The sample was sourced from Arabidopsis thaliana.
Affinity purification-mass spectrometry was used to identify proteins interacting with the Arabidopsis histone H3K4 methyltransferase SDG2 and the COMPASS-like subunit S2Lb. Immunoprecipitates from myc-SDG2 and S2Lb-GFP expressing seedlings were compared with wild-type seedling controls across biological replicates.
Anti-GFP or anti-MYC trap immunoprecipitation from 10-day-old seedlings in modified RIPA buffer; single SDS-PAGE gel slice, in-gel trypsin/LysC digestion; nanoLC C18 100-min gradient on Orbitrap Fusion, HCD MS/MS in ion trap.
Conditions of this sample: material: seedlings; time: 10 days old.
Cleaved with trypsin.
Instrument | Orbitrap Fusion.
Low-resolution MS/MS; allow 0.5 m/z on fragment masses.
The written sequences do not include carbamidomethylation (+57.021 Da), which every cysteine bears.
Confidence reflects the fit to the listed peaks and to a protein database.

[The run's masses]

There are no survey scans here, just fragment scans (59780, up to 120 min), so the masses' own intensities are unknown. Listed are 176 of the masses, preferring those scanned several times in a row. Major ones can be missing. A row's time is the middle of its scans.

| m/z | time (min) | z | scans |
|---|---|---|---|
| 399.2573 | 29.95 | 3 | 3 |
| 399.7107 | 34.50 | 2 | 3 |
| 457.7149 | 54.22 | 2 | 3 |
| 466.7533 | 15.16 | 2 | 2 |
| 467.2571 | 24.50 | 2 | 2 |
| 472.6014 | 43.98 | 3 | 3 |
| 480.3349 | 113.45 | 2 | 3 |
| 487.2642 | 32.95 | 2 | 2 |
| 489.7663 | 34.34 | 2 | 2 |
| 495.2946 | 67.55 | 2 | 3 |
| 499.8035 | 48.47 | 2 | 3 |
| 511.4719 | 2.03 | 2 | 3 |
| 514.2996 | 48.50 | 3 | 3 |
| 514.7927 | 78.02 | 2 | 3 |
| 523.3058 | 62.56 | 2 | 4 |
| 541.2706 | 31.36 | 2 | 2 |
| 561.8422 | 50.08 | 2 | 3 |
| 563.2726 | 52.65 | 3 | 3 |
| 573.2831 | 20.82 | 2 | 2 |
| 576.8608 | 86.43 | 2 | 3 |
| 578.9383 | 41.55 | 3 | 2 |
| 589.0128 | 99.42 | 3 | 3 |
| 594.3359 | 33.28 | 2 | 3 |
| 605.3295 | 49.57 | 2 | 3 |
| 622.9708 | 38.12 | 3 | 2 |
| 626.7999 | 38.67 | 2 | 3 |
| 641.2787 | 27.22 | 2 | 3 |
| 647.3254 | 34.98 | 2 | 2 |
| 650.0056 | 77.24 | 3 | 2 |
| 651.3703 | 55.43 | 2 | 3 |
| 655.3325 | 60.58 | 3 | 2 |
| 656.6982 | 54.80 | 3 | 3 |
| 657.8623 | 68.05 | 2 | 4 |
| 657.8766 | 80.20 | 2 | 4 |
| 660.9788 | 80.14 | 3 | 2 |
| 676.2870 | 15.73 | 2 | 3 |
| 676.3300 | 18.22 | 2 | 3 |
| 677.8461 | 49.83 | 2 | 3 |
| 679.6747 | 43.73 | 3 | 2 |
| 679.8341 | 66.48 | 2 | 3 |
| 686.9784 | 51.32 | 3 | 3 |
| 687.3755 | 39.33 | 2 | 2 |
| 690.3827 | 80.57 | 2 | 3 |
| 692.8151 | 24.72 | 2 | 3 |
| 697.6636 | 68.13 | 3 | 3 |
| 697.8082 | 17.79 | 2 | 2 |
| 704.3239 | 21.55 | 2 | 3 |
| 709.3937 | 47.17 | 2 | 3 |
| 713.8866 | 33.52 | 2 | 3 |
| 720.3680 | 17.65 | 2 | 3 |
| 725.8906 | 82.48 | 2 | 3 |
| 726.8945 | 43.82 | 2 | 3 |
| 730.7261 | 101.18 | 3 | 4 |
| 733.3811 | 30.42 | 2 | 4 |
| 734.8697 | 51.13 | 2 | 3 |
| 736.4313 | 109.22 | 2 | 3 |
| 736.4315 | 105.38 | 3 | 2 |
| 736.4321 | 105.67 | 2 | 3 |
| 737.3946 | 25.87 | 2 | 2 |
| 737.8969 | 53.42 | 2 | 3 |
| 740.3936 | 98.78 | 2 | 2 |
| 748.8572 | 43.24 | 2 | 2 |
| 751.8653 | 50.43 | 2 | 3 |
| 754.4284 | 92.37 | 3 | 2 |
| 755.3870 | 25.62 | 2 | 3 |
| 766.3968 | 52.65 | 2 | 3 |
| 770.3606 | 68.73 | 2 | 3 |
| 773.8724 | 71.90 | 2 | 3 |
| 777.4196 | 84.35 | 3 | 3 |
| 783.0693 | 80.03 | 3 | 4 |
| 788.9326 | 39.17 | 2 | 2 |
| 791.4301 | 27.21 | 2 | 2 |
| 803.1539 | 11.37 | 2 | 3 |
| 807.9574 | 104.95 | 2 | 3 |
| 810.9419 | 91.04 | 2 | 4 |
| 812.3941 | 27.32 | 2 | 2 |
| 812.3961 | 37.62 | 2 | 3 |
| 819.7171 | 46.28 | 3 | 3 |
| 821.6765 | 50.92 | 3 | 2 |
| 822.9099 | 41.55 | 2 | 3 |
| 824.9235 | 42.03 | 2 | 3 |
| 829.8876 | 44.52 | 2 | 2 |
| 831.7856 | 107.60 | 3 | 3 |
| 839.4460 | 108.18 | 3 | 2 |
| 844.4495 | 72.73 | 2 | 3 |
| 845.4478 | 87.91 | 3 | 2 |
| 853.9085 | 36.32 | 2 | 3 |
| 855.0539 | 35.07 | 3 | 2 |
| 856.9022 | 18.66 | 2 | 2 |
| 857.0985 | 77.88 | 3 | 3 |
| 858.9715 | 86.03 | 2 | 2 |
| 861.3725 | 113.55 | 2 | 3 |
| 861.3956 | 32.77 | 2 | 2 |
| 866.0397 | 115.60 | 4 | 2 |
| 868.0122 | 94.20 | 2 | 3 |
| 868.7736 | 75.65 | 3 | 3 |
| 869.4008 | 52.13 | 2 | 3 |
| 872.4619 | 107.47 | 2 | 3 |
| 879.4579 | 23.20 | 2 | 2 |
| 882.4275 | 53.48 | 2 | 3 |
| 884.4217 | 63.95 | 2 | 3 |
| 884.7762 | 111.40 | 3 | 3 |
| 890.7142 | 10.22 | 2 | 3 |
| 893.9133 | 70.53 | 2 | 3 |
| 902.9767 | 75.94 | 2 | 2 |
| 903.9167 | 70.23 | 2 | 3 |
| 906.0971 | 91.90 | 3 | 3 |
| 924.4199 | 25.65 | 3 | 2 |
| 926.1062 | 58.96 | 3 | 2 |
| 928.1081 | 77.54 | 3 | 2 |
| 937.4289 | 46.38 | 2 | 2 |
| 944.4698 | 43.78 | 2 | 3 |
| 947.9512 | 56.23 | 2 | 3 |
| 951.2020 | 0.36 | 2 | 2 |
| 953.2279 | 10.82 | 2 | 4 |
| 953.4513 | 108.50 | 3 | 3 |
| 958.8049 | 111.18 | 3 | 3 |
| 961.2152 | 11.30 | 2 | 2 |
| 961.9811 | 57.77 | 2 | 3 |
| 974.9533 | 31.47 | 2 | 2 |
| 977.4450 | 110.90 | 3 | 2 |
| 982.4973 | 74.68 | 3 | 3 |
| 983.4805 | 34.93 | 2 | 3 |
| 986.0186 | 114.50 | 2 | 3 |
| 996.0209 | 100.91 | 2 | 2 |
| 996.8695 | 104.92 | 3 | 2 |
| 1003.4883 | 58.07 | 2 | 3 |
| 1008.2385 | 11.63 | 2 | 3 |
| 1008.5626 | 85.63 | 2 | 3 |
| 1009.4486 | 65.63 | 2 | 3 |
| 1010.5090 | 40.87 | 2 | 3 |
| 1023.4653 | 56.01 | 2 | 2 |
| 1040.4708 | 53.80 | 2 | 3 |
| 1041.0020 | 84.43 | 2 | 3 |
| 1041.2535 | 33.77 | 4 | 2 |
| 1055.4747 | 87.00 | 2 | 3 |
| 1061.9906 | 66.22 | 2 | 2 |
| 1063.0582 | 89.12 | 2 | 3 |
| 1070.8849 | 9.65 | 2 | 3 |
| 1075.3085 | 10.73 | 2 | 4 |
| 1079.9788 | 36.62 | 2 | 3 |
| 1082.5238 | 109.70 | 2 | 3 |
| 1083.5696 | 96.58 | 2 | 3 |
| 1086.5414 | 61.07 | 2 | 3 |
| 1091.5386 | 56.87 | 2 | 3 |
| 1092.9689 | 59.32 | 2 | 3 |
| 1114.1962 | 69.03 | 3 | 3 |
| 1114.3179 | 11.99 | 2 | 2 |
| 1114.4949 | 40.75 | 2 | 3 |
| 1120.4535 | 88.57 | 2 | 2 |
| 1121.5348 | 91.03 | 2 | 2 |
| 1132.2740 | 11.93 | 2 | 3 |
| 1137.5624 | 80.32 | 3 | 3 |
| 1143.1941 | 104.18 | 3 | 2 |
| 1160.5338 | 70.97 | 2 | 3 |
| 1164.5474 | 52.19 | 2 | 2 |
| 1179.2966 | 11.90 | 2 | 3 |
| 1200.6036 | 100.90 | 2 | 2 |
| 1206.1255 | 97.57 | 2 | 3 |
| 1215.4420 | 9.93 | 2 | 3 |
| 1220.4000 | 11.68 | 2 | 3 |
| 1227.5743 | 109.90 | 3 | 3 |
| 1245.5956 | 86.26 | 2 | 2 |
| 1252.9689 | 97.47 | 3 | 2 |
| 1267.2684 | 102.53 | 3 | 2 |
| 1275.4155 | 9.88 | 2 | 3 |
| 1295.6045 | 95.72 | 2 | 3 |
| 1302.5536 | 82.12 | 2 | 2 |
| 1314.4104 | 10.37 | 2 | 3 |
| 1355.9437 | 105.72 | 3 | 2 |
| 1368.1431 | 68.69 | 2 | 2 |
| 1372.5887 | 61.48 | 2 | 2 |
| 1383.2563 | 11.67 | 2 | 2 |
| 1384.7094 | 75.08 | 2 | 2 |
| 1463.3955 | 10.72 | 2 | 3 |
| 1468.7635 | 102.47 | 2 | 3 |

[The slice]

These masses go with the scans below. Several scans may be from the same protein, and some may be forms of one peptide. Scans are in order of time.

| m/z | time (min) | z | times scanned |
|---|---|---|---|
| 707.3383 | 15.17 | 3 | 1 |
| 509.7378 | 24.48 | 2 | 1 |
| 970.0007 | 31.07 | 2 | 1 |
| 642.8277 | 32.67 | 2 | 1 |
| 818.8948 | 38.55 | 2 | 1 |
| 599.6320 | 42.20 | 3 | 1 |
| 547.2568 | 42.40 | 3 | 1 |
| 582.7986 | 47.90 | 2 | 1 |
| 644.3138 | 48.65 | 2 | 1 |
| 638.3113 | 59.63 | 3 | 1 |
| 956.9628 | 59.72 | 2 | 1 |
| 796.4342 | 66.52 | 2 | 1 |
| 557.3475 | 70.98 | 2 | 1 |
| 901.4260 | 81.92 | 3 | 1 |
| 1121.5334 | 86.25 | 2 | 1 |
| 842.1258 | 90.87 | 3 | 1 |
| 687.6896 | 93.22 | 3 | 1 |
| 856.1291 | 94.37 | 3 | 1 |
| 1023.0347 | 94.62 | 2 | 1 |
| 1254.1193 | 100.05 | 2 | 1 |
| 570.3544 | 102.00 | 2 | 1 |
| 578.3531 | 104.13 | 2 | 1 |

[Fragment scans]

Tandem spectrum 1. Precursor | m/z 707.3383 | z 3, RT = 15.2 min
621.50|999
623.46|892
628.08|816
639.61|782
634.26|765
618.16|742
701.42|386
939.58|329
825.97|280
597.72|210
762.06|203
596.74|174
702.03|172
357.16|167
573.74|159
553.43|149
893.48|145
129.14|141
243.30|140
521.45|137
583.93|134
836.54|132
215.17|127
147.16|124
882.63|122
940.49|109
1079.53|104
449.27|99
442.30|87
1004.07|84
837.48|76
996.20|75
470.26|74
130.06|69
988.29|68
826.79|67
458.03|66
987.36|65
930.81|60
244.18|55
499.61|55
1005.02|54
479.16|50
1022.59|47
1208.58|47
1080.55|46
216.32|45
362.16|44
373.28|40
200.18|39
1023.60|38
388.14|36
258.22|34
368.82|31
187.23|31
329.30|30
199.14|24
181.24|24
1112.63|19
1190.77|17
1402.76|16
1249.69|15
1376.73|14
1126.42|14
Top hit: IENLKGEKEGEGEEESSQK (prob. 99%)
Peak annotations: y1-H2O at 129.14 | y1 at 147.16 | a2 at 215.17 | b2 at 243.30 | y2-NH3 at 258.22 | a3 at 329.30 | b3 at 357.16 | y3 at 362.16 | a4 at 442.30 | y4 at 449.27 | b4 at 470.26 | b9^2 at 521.45 | b12-H2O^2 or b12-NH3^2 at 634.26 | precursor-H2O^3 at 701.42 | y14^2 at 762.06 | y15^2 at 825.97 | y7 or b15^2 at 836.54 | y16^2 at 882.63 | y8 at 893.48 | y17^2 at 939.58 | y18^2 at 1004.07 | y9 at 1022.59 | y10 at 1079.53 | y10 13C at 1080.55 | y11 at 1208.58

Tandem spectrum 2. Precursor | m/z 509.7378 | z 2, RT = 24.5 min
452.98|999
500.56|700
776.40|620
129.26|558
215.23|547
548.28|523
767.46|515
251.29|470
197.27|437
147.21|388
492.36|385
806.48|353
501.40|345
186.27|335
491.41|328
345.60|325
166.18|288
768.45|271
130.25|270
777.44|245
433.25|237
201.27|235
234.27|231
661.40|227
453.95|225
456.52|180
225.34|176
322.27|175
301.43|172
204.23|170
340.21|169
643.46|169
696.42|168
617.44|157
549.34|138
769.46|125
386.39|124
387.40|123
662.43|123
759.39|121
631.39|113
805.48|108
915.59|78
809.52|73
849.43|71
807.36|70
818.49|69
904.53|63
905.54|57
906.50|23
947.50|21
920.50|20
Top hit: EIDLDNDGK (prob. 99%)
Peak annotations: y1 at 147.21 | y2-H2O at 186.27 | y2 at 204.23 | a2 at 215.23 | y6-H2O^2 at 322.27 | b3-H2O at 340.21 | y4 at 433.25 | precursor-H2O^2 at 500.56 | y5 at 548.28 | y5 13C at 549.34 | y6 at 661.40 | y6 13C at 662.43 | y7-NH3 at 759.39 | y7 at 776.40 | y7 13C at 777.44

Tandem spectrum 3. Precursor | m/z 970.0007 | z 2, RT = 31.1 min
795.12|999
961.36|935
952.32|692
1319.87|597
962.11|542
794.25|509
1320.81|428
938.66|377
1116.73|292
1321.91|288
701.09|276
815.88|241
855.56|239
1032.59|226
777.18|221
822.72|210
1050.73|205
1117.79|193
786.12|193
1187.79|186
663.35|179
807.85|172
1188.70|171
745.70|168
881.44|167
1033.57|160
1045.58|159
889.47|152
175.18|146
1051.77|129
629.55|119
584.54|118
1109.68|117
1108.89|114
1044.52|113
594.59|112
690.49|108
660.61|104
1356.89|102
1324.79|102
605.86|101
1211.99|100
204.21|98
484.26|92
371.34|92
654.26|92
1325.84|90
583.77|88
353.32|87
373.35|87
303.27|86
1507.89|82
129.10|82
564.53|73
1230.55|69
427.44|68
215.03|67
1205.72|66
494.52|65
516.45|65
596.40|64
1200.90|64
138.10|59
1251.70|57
Top hit: EIQIMHHLSEHPNVVR (prob. 99%)
Peak annotations: y1 at 175.18 | a2 at 215.03 | b3-H2O at 353.32 | b3 at 371.34 | y3 at 373.35 | b4 at 484.26 | y5 at 584.54 | y10^2 at 594.59 | b7 at 889.47 | precursor-H2O^2 at 961.36 | y9-H2O at 1032.59 | y9-H2O 13C at 1033.57 | y9 at 1050.73 | y9 13C at 1051.77 | y10 at 1187.79 | y10 13C at 1188.70 | y11 at 1324.79 | y11 13C at 1325.84

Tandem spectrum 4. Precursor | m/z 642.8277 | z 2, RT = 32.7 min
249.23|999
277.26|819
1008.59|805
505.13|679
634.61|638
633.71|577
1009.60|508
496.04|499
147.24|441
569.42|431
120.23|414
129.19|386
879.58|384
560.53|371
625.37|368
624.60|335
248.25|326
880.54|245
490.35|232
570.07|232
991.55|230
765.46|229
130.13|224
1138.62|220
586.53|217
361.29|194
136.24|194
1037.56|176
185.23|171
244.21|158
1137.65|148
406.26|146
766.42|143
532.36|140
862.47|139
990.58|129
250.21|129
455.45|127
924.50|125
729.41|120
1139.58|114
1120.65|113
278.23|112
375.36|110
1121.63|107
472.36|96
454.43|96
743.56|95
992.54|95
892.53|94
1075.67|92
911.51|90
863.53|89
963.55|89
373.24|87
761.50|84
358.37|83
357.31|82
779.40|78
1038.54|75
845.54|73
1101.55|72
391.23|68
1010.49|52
Top hit: FEENFKELTK (prob. 99%)
Peak annotations: y1-H2O at 129.19 | y1 at 147.24 | y2 at 248.25 | a2 at 249.23 | b2 at 277.26 | y3 at 361.29 | b3 at 406.26 | y4-H2O at 472.36 | y4 at 490.35 | y8^2 at 505.13 | y9^2 at 569.42 | precursor-H2O^2 at 633.71 | y6 at 765.46 | y6 13C at 766.42 | y7 at 879.58 | y7 13C at 880.54 | b7 at 924.50 | y8-H2O at 990.58 | y8-NH3 at 991.55 | y8-NH3 13C at 992.54 | y8 at 1008.59 | y8 13C at 1009.60 | b8 at 1037.56 | b8 13C at 1038.54 | y9-NH3 or b9-H2O at 1120.65 | y9 at 1137.65 | b9 at 1138.62 | b9 13C at 1139.58

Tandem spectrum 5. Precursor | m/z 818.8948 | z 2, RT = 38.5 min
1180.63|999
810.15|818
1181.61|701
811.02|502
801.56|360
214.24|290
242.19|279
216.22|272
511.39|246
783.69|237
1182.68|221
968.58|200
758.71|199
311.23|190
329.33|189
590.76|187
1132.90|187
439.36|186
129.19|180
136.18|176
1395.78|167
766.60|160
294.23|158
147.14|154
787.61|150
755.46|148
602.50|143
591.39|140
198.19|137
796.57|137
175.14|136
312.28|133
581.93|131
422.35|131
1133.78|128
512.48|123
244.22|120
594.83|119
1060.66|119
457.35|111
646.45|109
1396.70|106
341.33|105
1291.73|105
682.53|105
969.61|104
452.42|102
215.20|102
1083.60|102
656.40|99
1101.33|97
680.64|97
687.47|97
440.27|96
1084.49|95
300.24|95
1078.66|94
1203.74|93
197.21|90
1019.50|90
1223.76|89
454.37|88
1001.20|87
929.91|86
Top hit: QLSQPDSGSSDIQFK (prob. 99%)
Peak annotations: y1-H2O at 129.19 | y1 at 147.14 | a2 at 214.24 | b2 at 242.19 | y2 at 294.23 | b3-H2O at 311.23 | b3 at 329.33 | y3 at 422.35 | b4-H2O at 439.36 | b4 at 457.35 | precursor-H2O^2 at 810.15 | y9 at 968.58 | y9 13C at 969.61 | y10 at 1083.60 | y11 at 1180.63 | y11 13C at 1181.61 | y13 at 1395.78 | y13 13C at 1396.70

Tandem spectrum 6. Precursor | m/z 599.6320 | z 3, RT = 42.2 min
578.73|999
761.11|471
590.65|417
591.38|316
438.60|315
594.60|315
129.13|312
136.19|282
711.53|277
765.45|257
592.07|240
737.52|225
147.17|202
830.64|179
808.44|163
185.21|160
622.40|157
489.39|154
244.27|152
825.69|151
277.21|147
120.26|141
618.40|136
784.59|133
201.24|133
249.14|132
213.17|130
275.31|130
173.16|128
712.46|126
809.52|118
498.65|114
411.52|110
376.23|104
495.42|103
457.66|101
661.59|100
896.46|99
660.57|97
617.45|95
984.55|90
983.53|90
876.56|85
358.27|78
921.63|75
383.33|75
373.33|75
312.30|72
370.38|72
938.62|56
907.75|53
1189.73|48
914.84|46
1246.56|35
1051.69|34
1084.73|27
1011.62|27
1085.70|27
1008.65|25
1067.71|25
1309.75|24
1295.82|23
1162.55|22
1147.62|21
Top hit: M[Oxidation]EVTRDQLADALYQK (prob. 99%)
Peak annotations: a1 at 120.26 | y1-H2O at 129.13 | imm(Y) at 136.19 | y1 at 147.17 | a2 at 249.14 | y2 at 275.31 | b2 at 277.21 | b3-H2O at 358.27 | b3 at 376.23 | b7^2 or y3 at 438.60 | b8^2 at 495.42 | y5 at 622.40 | y12^2 at 711.53 | y6 at 737.52 | y13^2 at 761.11 | y7 at 808.44 | y14^2 at 825.69 | b7 at 876.56 | y8 at 921.63 | b11 at 1246.56

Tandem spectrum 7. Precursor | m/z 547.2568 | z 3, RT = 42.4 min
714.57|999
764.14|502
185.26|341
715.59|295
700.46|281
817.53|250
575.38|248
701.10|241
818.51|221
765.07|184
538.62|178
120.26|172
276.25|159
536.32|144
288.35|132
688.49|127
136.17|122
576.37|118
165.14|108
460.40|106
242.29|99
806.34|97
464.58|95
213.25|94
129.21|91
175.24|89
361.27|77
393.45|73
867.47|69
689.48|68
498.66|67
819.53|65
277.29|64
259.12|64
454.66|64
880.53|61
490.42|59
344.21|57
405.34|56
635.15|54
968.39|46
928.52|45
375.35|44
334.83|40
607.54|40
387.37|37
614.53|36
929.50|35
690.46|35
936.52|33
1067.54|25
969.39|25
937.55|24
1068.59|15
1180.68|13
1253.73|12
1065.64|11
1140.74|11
Top hit: LVCREDYEDVWR (prob. 99%)
Peak annotations: imm(Y) at 136.17 | y1 at 175.24 | a2 at 185.26 | b2 at 213.25 | y4^2 at 288.35 | y2-NH3 at 344.21 | y2 at 361.27 | b6^2 at 387.37 | y3 at 460.40 | y4 at 575.38 | y4 13C at 576.37 | y10^2 at 714.57 | y11^2 at 764.14 | y6 at 867.47 | b7 at 936.52 | b7 13C at 937.55 | b8 at 1065.64 | b9 at 1180.68

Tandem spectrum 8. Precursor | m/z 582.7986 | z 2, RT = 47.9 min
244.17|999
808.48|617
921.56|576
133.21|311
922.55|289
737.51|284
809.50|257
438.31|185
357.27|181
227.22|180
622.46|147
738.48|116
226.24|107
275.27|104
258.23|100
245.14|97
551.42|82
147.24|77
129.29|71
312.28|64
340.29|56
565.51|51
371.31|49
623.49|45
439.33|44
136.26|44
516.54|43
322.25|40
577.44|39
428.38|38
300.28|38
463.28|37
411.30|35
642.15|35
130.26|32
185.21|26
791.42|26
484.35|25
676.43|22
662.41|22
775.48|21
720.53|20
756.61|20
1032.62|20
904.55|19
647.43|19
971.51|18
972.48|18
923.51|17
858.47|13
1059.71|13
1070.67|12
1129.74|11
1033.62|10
Against scan 6, this peptide measures about 632.29 Da lighter. Shared peaks include that scan's y1, y2, y5, y6, y7 and y8. Moved by the same mass: that scan's b7 to 244.17 (b2 here).
Top hit: DQLADALYQK (prob. 99%)
Peak annotations: imm(Y) at 136.26 | y1 at 147.24 | b2-H2O at 226.24 | b2-NH3 at 227.22 | b2 at 244.17 | y2-NH3 at 258.23 | y2 at 275.27 | b3-NH3 at 340.29 | b3 at 357.27 | b4-NH3 at 411.30 | b4 at 428.38 | y3 at 438.31 | y3 13C at 439.33 | y4 at 551.42 | y5 at 622.46 | y5 13C at 623.49 | y6-NH3 at 720.53 | y6 at 737.51 | y6 13C at 738.48 | y7-NH3 at 791.42 | y7 at 808.48 | y7 13C at 809.50 | y8 at 921.56 | y8 13C at 922.55 | y9-NH3 at 1032.62 | y9-NH3 13C at 1033.62

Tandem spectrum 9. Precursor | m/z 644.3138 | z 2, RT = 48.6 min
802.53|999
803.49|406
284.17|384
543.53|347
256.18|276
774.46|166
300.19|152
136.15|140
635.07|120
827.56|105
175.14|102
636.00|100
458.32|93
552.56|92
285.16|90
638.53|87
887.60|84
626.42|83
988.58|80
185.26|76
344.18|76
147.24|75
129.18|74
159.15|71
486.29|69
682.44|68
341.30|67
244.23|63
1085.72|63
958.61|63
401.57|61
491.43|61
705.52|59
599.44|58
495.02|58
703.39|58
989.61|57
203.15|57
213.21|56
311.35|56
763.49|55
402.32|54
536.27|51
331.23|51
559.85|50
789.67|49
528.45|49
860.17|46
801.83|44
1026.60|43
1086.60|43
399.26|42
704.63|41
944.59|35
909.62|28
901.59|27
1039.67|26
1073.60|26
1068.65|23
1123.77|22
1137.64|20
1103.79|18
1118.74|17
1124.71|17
Top hit: SDPWPTISEGAK (prob. 75%)
Peak annotations: y1-H2O at 129.18 | y1 at 147.24 | imm(W) at 159.15 | a2 at 175.14 | b2-H2O at 185.26 | b2 at 203.15 | b3 at 300.19 | a4 at 458.32 | b4 at 486.29 | y5 at 491.43 | y9^2 at 495.02 | y10^2 at 543.53 | y7 at 705.52 | y8 at 802.53 | y8 13C at 803.49 | y9 at 988.58 | y9 13C at 989.61 | y10-NH3 at 1068.65 | y10 at 1085.72 | y10 13C at 1086.60

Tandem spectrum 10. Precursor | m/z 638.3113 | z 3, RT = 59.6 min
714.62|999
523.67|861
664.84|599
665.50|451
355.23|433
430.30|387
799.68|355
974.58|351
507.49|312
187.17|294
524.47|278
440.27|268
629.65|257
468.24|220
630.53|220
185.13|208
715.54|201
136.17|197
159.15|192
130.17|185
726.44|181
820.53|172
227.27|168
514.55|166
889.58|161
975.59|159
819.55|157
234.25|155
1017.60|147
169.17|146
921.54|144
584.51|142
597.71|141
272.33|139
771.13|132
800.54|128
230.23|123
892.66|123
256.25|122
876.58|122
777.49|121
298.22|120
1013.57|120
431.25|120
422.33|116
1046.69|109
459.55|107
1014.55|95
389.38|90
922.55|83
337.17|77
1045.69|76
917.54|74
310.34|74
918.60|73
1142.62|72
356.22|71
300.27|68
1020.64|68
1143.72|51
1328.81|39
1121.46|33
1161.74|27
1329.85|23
Top hit: EGEGLVWEHVQQTWSK (prob. 99%)
Peak annotations: y1-NH3 at 130.17 | imm(W) at 159.15 | b2 or b4^2 at 187.17 | y2 at 234.25 | b3-H2O at 298.22 | b4-H2O at 355.23 | b4-H2O 13C at 356.22 | y6^2 at 389.38 | b5-H2O at 468.24 | y8^2 at 507.49 | y12^3 at 514.55 | y10^2 at 664.84 | y11^2 at 714.62 | y12^2 at 771.13 | y6 at 777.49 | y13^2 at 799.68 | y7 at 876.58 | y15^2 at 892.66 | y8 at 1013.57 | y8 13C at 1014.55 | y9 at 1142.62 | y9 13C at 1143.72 | y10 at 1328.81 | y10 13C at 1329.85

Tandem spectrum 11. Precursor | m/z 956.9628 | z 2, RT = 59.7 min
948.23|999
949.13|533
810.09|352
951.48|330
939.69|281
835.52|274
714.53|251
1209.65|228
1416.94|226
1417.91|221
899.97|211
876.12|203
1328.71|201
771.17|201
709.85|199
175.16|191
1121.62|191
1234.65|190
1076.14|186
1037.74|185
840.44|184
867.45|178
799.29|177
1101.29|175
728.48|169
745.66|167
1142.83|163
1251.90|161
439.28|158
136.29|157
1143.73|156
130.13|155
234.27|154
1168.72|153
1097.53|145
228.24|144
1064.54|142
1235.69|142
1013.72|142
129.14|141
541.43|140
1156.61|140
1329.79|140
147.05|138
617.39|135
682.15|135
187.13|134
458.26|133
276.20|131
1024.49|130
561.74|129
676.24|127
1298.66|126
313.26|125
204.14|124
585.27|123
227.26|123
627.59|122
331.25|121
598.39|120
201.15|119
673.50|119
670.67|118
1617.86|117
The same neutral mass as scan 10, at another charge and at about the same time. The peaks in common include that scan's y7, y10, y11^2 and y13^2.
Top hit: EGEGLVWEHVQQTWSK (prob. 99%)
Peak annotations: y1 at 147.05 | b2 at 187.13 | b6 at 585.27 | y11^2 at 714.53 | b7 at 771.17 | y13^2 at 799.29 | b14^2 at 840.44 | y7 at 876.12 | precursor-H2O^2 at 948.23 | y10 at 1328.71 | y10 13C at 1329.79

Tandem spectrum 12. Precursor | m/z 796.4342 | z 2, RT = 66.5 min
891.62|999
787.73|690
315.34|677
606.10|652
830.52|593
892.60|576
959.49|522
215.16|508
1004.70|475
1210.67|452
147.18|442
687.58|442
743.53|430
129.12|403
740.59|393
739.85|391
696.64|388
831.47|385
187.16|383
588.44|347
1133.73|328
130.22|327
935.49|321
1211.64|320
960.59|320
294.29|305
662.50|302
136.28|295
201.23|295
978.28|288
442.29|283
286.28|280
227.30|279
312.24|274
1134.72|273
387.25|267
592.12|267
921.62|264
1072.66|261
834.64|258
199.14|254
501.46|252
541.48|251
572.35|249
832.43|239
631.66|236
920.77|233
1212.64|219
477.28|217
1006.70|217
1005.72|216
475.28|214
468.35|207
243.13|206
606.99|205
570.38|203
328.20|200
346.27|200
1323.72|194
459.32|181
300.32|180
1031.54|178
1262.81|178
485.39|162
Top hit: LSEEEIGGLKELFK (prob. 99%)
Peak annotations: y1-H2O at 129.12 | y1 at 147.18 | b2 at 201.23 | y2 at 294.29 | b3-H2O at 312.24 | b4-NH3 at 442.29 | b4 at 459.32 | b5-H2O at 570.38 | b5 at 588.44 | y12^2 at 696.64 | y13^2 at 739.85 | precursor-H2O^2 at 787.73 | y7 at 834.64 | y8 at 891.62 | y8 13C at 892.60 | y9 at 1004.70 | y9 13C at 1005.72 | y10 at 1133.73 | y10 13C at 1134.72 | y11 at 1262.81

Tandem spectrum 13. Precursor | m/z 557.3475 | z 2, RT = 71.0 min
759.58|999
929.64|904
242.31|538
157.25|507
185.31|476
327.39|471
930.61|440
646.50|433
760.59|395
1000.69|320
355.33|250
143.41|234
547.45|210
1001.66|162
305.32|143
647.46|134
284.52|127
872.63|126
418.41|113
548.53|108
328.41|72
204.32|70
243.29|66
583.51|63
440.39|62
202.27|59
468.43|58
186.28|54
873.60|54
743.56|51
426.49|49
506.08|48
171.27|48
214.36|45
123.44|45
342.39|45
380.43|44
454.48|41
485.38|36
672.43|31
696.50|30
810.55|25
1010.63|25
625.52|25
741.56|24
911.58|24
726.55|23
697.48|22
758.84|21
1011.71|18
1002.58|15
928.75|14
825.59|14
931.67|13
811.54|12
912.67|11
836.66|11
Top hit: LAGILVELTGK (prob. 99%)
Peak annotations: a2 at 157.25 | b2 at 185.31 | y2 at 204.32 | a3 at 214.36 | b3 at 242.31 | y3 at 305.32 | a4 at 327.39 | b4 at 355.33 | y7^2 at 380.43 | y4 at 418.41 | a5 at 440.39 | b5 at 468.43 | y5 at 547.45 | y6 at 646.50 | y6 13C at 647.46 | b7 at 696.50 | y7-H2O at 741.56 | y7 at 759.58 | y7 13C at 760.59 | y8 at 872.63 | y8 13C at 873.60 | y9-H2O at 911.58 | y9 at 929.64 | y9 13C at 930.61 | y10 at 1000.69 | y10 13C at 1001.66

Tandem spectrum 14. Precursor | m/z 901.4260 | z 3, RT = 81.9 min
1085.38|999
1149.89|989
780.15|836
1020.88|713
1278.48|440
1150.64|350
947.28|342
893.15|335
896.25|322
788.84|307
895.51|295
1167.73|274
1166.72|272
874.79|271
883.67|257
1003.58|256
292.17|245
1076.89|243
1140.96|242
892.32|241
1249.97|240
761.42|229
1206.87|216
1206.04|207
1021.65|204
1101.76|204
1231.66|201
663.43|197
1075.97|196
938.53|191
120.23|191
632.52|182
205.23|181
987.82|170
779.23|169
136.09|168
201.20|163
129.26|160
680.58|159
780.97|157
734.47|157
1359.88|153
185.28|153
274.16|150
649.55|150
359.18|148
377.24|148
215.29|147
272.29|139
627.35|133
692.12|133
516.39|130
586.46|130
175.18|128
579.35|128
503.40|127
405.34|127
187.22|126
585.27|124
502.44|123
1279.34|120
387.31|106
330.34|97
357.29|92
Top hit: FGSLEEFQEEFKDINQEEQISR (prob. 99%)
Peak annotations: y1 at 175.18 | b2 at 205.23 | b3-H2O at 274.16 | b3 at 292.17 | y3-H2O at 357.29 | a4 at 377.24 | b4-H2O at 387.31 | b4 at 405.34 | y8^2 at 502.44 | y4 at 503.40 | y5 at 632.52 | b6 or b11-H2O^2 at 663.43 | y11^2 at 680.58 | y6 at 761.42 | precursor-H2O^3 at 895.51 | b8 at 938.53 | y15^2 at 947.28 | y8 at 1003.58 | y16^2 at 1020.88 | y17^2 at 1085.38 | y18^2 at 1149.89 | y19^2 at 1206.04 | y10 at 1231.66 | y20^2 at 1249.97 | y21^2 at 1278.48 | y11 at 1359.88

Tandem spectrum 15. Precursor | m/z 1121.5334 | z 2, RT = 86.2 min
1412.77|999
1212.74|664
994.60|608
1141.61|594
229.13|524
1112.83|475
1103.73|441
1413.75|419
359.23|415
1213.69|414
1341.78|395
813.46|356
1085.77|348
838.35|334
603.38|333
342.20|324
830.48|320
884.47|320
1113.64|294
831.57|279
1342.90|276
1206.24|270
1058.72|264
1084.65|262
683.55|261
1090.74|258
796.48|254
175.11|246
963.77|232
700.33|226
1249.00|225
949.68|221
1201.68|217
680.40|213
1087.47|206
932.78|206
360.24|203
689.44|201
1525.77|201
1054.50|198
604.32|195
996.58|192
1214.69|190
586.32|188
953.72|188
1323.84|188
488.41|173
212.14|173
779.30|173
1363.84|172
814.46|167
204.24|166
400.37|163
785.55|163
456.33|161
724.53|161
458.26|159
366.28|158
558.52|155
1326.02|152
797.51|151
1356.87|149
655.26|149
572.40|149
Top hit: NNLNFNIAEAFGVEDTSSTAK (prob. 99%)
Peak annotations: b2-NH3 at 212.14 | b2 at 229.13 | b3 at 342.20 | b4 at 456.33 | b5-NH3 at 586.32 | b5 at 603.38 | a6 at 689.44 | b6-NH3 at 700.33 | b7-NH3 at 813.46 | b7-NH3 13C at 814.46 | b7 at 830.48 | y8 at 838.35 | b8-NH3 at 884.47 | y10 at 994.60 | b10-NH3 at 1084.65 | precursor-H2O^2 at 1112.83 | y11 at 1141.61 | y12 at 1212.74 | y12 13C at 1213.69 | y13 at 1341.78 | y13 13C at 1342.90 | y14 at 1412.77 | y14 13C at 1413.75 | y15 at 1525.77

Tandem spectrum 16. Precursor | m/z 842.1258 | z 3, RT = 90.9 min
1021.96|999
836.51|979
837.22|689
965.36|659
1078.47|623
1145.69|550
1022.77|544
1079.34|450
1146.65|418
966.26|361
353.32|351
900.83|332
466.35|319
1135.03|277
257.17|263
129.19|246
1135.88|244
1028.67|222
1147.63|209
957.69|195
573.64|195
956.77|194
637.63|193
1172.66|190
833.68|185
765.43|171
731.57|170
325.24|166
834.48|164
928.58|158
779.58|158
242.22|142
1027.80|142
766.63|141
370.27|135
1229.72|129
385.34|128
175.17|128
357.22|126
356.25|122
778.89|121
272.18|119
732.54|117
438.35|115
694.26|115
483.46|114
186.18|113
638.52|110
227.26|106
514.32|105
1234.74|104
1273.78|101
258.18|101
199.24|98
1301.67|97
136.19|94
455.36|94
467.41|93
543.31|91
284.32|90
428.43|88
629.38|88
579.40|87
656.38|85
Top hit: QGALLLEQDGIIKPWMGGEISLR (prob. 99%)
Peak annotations: y1 at 175.17 | b2 at 186.18 | b3 at 257.17 | y3-H2O at 357.22 | b4 at 370.27 | b5-NH3 at 466.35 | b5-NH3 13C at 467.41 | b5 at 483.46 | b6-NH3 at 579.40 | y11^2 at 637.63 | y6-H2O at 656.38 | y12^2 at 694.26 | y7 at 731.57 | y14^2 at 778.89 | y16^2 at 900.83 | y17^2 at 965.36 | y18^2 at 1021.96 | y19^2 at 1078.47 | y20^2 at 1135.03 | y10 at 1145.69 | y10 13C at 1146.65 | y11 at 1273.78

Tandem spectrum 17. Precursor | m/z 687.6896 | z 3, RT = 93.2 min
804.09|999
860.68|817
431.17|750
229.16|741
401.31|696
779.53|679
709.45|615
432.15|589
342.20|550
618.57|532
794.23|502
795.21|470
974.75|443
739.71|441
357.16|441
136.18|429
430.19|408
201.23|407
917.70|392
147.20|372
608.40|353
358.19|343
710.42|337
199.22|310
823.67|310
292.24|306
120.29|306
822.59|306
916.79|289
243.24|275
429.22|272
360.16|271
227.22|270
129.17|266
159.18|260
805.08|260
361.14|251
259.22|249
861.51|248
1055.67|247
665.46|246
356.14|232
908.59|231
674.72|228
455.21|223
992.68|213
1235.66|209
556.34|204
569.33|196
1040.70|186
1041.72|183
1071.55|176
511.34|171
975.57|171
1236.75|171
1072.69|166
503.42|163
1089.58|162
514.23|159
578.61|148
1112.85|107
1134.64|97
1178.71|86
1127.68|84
Top hit: unknown

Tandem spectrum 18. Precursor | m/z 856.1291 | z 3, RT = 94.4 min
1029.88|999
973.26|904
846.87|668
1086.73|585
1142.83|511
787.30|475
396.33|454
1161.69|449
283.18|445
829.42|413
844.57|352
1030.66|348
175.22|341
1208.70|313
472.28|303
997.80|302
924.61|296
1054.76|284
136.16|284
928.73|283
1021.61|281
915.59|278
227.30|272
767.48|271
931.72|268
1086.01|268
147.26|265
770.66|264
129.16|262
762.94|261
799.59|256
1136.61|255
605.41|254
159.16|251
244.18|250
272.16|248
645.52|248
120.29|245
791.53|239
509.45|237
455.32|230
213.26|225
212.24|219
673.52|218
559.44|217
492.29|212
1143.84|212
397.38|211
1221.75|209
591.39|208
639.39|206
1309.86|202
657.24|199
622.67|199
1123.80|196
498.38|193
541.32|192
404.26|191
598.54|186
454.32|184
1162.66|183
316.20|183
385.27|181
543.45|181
Top hit: [Delta:H(2)C(2)]-QGALLLEQDGIIKPWM[Oxidation]GGEISLR (prob. 70%); else [Delta:H(2)C(2)]-QGALLLEQDGIIKPW[Oxidation]MGGEISLR (prob. 15%)
Peak annotations (first sequence): imm(W) at 159.16 | y1 at 175.22 | b2 at 212.24 | b3 at 283.18 | b4 at 396.33 | b5-NH3 at 492.29 | b5 at 509.45 | b6-NH3 at 605.41 | b6 at 622.67 | b12^2 at 639.39 | y11^2 at 645.52 | y14^2 at 787.30 | y15^2 at 844.57 | y17^2 at 973.26 | y18^2 at 1029.88 | y19^2 at 1086.01 | y20^2 at 1142.83 | y10 at 1161.69 | y10 13C at 1162.66

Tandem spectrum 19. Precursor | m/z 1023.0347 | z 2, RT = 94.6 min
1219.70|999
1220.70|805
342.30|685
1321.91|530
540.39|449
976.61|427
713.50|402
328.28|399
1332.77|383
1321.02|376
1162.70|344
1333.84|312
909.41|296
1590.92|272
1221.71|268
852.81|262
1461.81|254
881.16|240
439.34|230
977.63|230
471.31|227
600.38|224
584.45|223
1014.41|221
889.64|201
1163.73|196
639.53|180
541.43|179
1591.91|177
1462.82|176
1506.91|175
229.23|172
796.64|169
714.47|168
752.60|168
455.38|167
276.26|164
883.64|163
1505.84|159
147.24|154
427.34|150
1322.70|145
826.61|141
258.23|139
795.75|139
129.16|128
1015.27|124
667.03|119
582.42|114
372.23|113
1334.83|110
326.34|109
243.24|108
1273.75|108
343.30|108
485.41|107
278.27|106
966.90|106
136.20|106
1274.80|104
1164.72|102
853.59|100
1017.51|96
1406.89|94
Top hit: LDLLEEIGWSHLVTYEK (prob. 99%)
Peak annotations: y1-H2O at 129.16 | imm(Y) at 136.20 | y1 at 147.24 | b2 at 229.23 | y2-H2O at 258.23 | y2 at 276.26 | b3 at 342.30 | a4 at 427.34 | y3 at 439.34 | b4 at 455.38 | y4 at 540.39 | y4 13C at 541.43 | b5 at 584.45 | y5 at 639.53 | y11^2 at 667.03 | b6 at 713.50 | b6 13C at 714.47 | y6 at 752.60 | b7 at 826.61 | y14^2 at 852.81 | b8 at 883.64 | y7 at 889.64 | y8 at 976.61 | y8 13C at 977.63 | precursor-H2O^2 at 1014.41 | y9 at 1162.70 | y9 13C at 1163.73 | y10 at 1219.70 | y10 13C at 1220.70 | y11 at 1332.77 | y11 13C at 1333.84 | b12 at 1406.89 | y12 at 1461.81 | y12 13C at 1462.82 | b13 at 1505.84 | b13 13C at 1506.91 | y13 at 1590.92 | y13 13C at 1591.91

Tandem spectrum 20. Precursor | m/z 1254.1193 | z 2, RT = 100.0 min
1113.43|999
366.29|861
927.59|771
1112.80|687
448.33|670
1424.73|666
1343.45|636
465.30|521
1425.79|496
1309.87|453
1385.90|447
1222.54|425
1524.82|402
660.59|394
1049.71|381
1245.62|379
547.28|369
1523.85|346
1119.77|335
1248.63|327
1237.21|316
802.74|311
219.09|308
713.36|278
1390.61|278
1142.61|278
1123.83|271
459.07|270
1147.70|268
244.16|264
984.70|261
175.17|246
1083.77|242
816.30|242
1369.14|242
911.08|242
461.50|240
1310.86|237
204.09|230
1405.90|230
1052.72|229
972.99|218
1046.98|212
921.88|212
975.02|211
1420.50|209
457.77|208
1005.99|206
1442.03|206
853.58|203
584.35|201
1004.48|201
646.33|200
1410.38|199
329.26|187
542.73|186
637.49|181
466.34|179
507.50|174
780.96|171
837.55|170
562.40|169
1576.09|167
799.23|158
Top hit: AFFVFGDSLVDSGNNNYLVTTAR (prob. 99%)
Peak annotations: y1 at 175.17 | b2 at 219.09 | y3-H2O at 329.26 | b3 at 366.29 | y4 at 448.33 | b4 at 465.30 | b4 13C at 466.34 | y5 at 547.28 | a5 at 584.35 | y6 at 660.59 | b8-H2O or y16-H2O^2 at 853.58 | b9 at 984.70 | b10 at 1083.77 | y10-H2O at 1147.70 | y11 at 1222.54 | y12 at 1309.87 | y12 13C at 1310.86 | y13 at 1424.73 | y13 13C at 1425.79 | y14 at 1523.85 | y14 13C at 1524.82

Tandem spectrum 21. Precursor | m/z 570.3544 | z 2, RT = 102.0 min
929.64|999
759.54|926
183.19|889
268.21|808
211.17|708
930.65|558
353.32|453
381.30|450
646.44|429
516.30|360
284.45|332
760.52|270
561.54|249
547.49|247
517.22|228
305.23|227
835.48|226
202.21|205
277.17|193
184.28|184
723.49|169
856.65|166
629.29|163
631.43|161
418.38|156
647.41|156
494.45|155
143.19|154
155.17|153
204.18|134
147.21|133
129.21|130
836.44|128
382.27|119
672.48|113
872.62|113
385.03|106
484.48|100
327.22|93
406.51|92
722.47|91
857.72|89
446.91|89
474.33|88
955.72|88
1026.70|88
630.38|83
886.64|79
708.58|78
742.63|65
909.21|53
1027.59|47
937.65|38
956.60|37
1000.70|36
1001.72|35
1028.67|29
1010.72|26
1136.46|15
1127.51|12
Compared with scan 13, this peptide measures about 26.01 Da heavier. Recurring here: that scan's y3, y4, y5, y6, y7, y8, y9 and y10. Moved by the same mass: that scan's b2 to 211.17, b3 to 268.21, b4 to 381.30, b5 to 494.45, b7 to 722.47.
Top hit: [Delta:H(2)C(2)]-LAGILVELTGK (prob. 85%)
Peak annotations: y1-H2O at 129.21 | y1 at 147.21 | a2 at 183.19 | y2 at 204.18 | b2 at 211.17 | b3 at 268.21 | y3 at 305.23 | a4 at 353.32 | b4 at 381.30 | b4 13C at 382.27 | y4 at 418.38 | b5 at 494.45 | y5 at 547.49 | precursor-H2O^2 at 561.54 | y6 at 646.44 | y6 13C at 647.41 | b7 at 722.47 | y7-NH3 at 742.63 | y7 at 759.54 | y7 13C at 760.52 | b8 at 835.48 | b8 13C at 836.44 | y8 at 872.62 | y9 at 929.64 | y9 13C at 930.65 | y10 at 1000.70

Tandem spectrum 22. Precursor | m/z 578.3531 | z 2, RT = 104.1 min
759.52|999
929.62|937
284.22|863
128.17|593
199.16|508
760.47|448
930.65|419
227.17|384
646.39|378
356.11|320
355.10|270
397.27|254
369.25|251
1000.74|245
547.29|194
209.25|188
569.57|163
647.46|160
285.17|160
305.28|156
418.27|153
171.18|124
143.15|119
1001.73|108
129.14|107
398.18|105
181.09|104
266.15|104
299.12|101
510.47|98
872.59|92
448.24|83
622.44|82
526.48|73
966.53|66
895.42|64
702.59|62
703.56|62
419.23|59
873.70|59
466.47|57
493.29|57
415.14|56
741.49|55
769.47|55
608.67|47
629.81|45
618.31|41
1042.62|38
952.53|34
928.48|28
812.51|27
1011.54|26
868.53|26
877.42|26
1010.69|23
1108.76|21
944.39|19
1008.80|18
Relative to scan 13, the neutral mass is about 42.01 Da heavier. Shared peaks include scan 13's y3, y4, y5, y6, y7, y8, y9 and y10. Moved by the same mass: that scan's b2 to 227.17, b3 to 284.22, b4 to 397.27, b5 to 510.47.
Top hit: [Acetyl]-LAGILVELTGK (prob. 55%)
Peak annotations: a1 at 128.17 | a2 at 199.16 | b2-H2O at 209.25 | b2 at 227.17 | b3-H2O at 266.15 | b3 at 284.22 | y3 at 305.28 | a4 at 369.25 | b4 at 397.27 | y4 at 418.27 | y4 13C at 419.23 | b5-NH3 at 493.29 | b5 at 510.47 | y5 at 547.29 | precursor-H2O^2 at 569.57 | y6 at 646.39 | y6 13C at 647.46 | y7-H2O at 741.49 | y7 at 759.52 | y7 13C at 760.47 | y8 at 872.59 | y8 13C at 873.70 | y9 at 929.62 | y9 13C at 930.65 | b9 at 952.53 | y10 at 1000.74 | y10 13C at 1001.73

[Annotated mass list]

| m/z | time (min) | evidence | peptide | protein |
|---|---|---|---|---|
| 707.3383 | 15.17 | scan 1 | IENLKGEKEGEGEEESSQK | TPP2 |
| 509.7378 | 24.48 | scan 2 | EIDLDNDGK | CPK4 (or a close relative) |
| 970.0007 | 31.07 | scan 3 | EIQIMHHLSEHPNVVR | CPK4 (or a close relative) |
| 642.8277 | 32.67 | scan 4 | FEENFKELTK | TPP2 |
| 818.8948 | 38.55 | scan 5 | QLSQPDSGSSDIQFK | ABCG37 |
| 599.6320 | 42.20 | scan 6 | M[Oxidation]EVTRDQLADALYQK | TPP2 |
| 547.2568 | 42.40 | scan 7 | LVCREDYEDVWR | CPK4 (or a close relative) |
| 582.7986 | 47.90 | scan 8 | DQLADALYQK | TPP2 |
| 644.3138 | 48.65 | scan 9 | SDPWPTISEGAK (uncertain) | CPK4, if the peptide is right |
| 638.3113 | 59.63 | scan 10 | EGEGLVWEHVQQTWSK | SPP2 |
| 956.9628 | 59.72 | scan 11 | EGEGLVWEHVQQTWSK | SPP2 |
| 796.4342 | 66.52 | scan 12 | LSEEEIGGLKELFK | CPK4 (or a close relative) |
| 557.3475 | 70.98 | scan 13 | LAGILVELTGK | birA of Escherichia coli, a contaminant |
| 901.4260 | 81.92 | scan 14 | FGSLEEFQEEFKDINQEEQISR | PKL |
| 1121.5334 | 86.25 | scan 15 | NNLNFNIAEAFGVEDTSSTAK | CPK4 |
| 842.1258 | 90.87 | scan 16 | QGALLLEQDGIIKPWMGGEISLR | birA of Escherichia coli, a contaminant |
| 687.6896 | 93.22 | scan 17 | unknown | - |
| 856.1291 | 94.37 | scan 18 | [Delta:H(2)C(2)]-QGALLLEQDGIIKPWM[Oxidation]GGEISLR (site uncertain) | birA of Escherichia coli, a contaminant |
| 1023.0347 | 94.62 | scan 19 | LDLLEEIGWSHLVTYEK | TPP2 |
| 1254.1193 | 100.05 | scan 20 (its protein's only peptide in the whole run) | AFFVFGDSLVDSGNNNYLVTTAR | At4g28780 (or a close relative) (rests on one peptide) |
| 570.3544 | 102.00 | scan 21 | [Delta:H(2)C(2)]-LAGILVELTGK | birA of Escherichia coli, a contaminant |
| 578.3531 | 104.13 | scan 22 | [Acetyl]-LAGILVELTGK (uncertain) | birA of Escherichia coli, a contaminant, if the peptide is right |

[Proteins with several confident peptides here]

- Scans 1, 4, 6, 8 and 19: 5 peptides of Tripeptidyl-peptidase 2 (TPP2, F4JVN6). These scans cover residues 1249-1263, 1270-1288, 1291-1300 and 1350-1366 of its 1380 residues.
- Scans 2, 3, 7, 12 and 15: 5 peptides of Calcium-dependent protein kinase 4 (CPK4, Q38869). These scans cover residues 61-88, 323-336, 443-451 and 475-495 of its 501 residues. 4 of the peptides could also come from a close relative. Scan 9 may belong here too.
- Scans 13, 16, 18 and 21: 2 peptides of Bifunctional ligase/repressor BirA (birA, P06709, Escherichia coli), a common contaminant. These scans cover residues 184-194 and 295-317 of its 321 residues. Scan 22 may belong here too.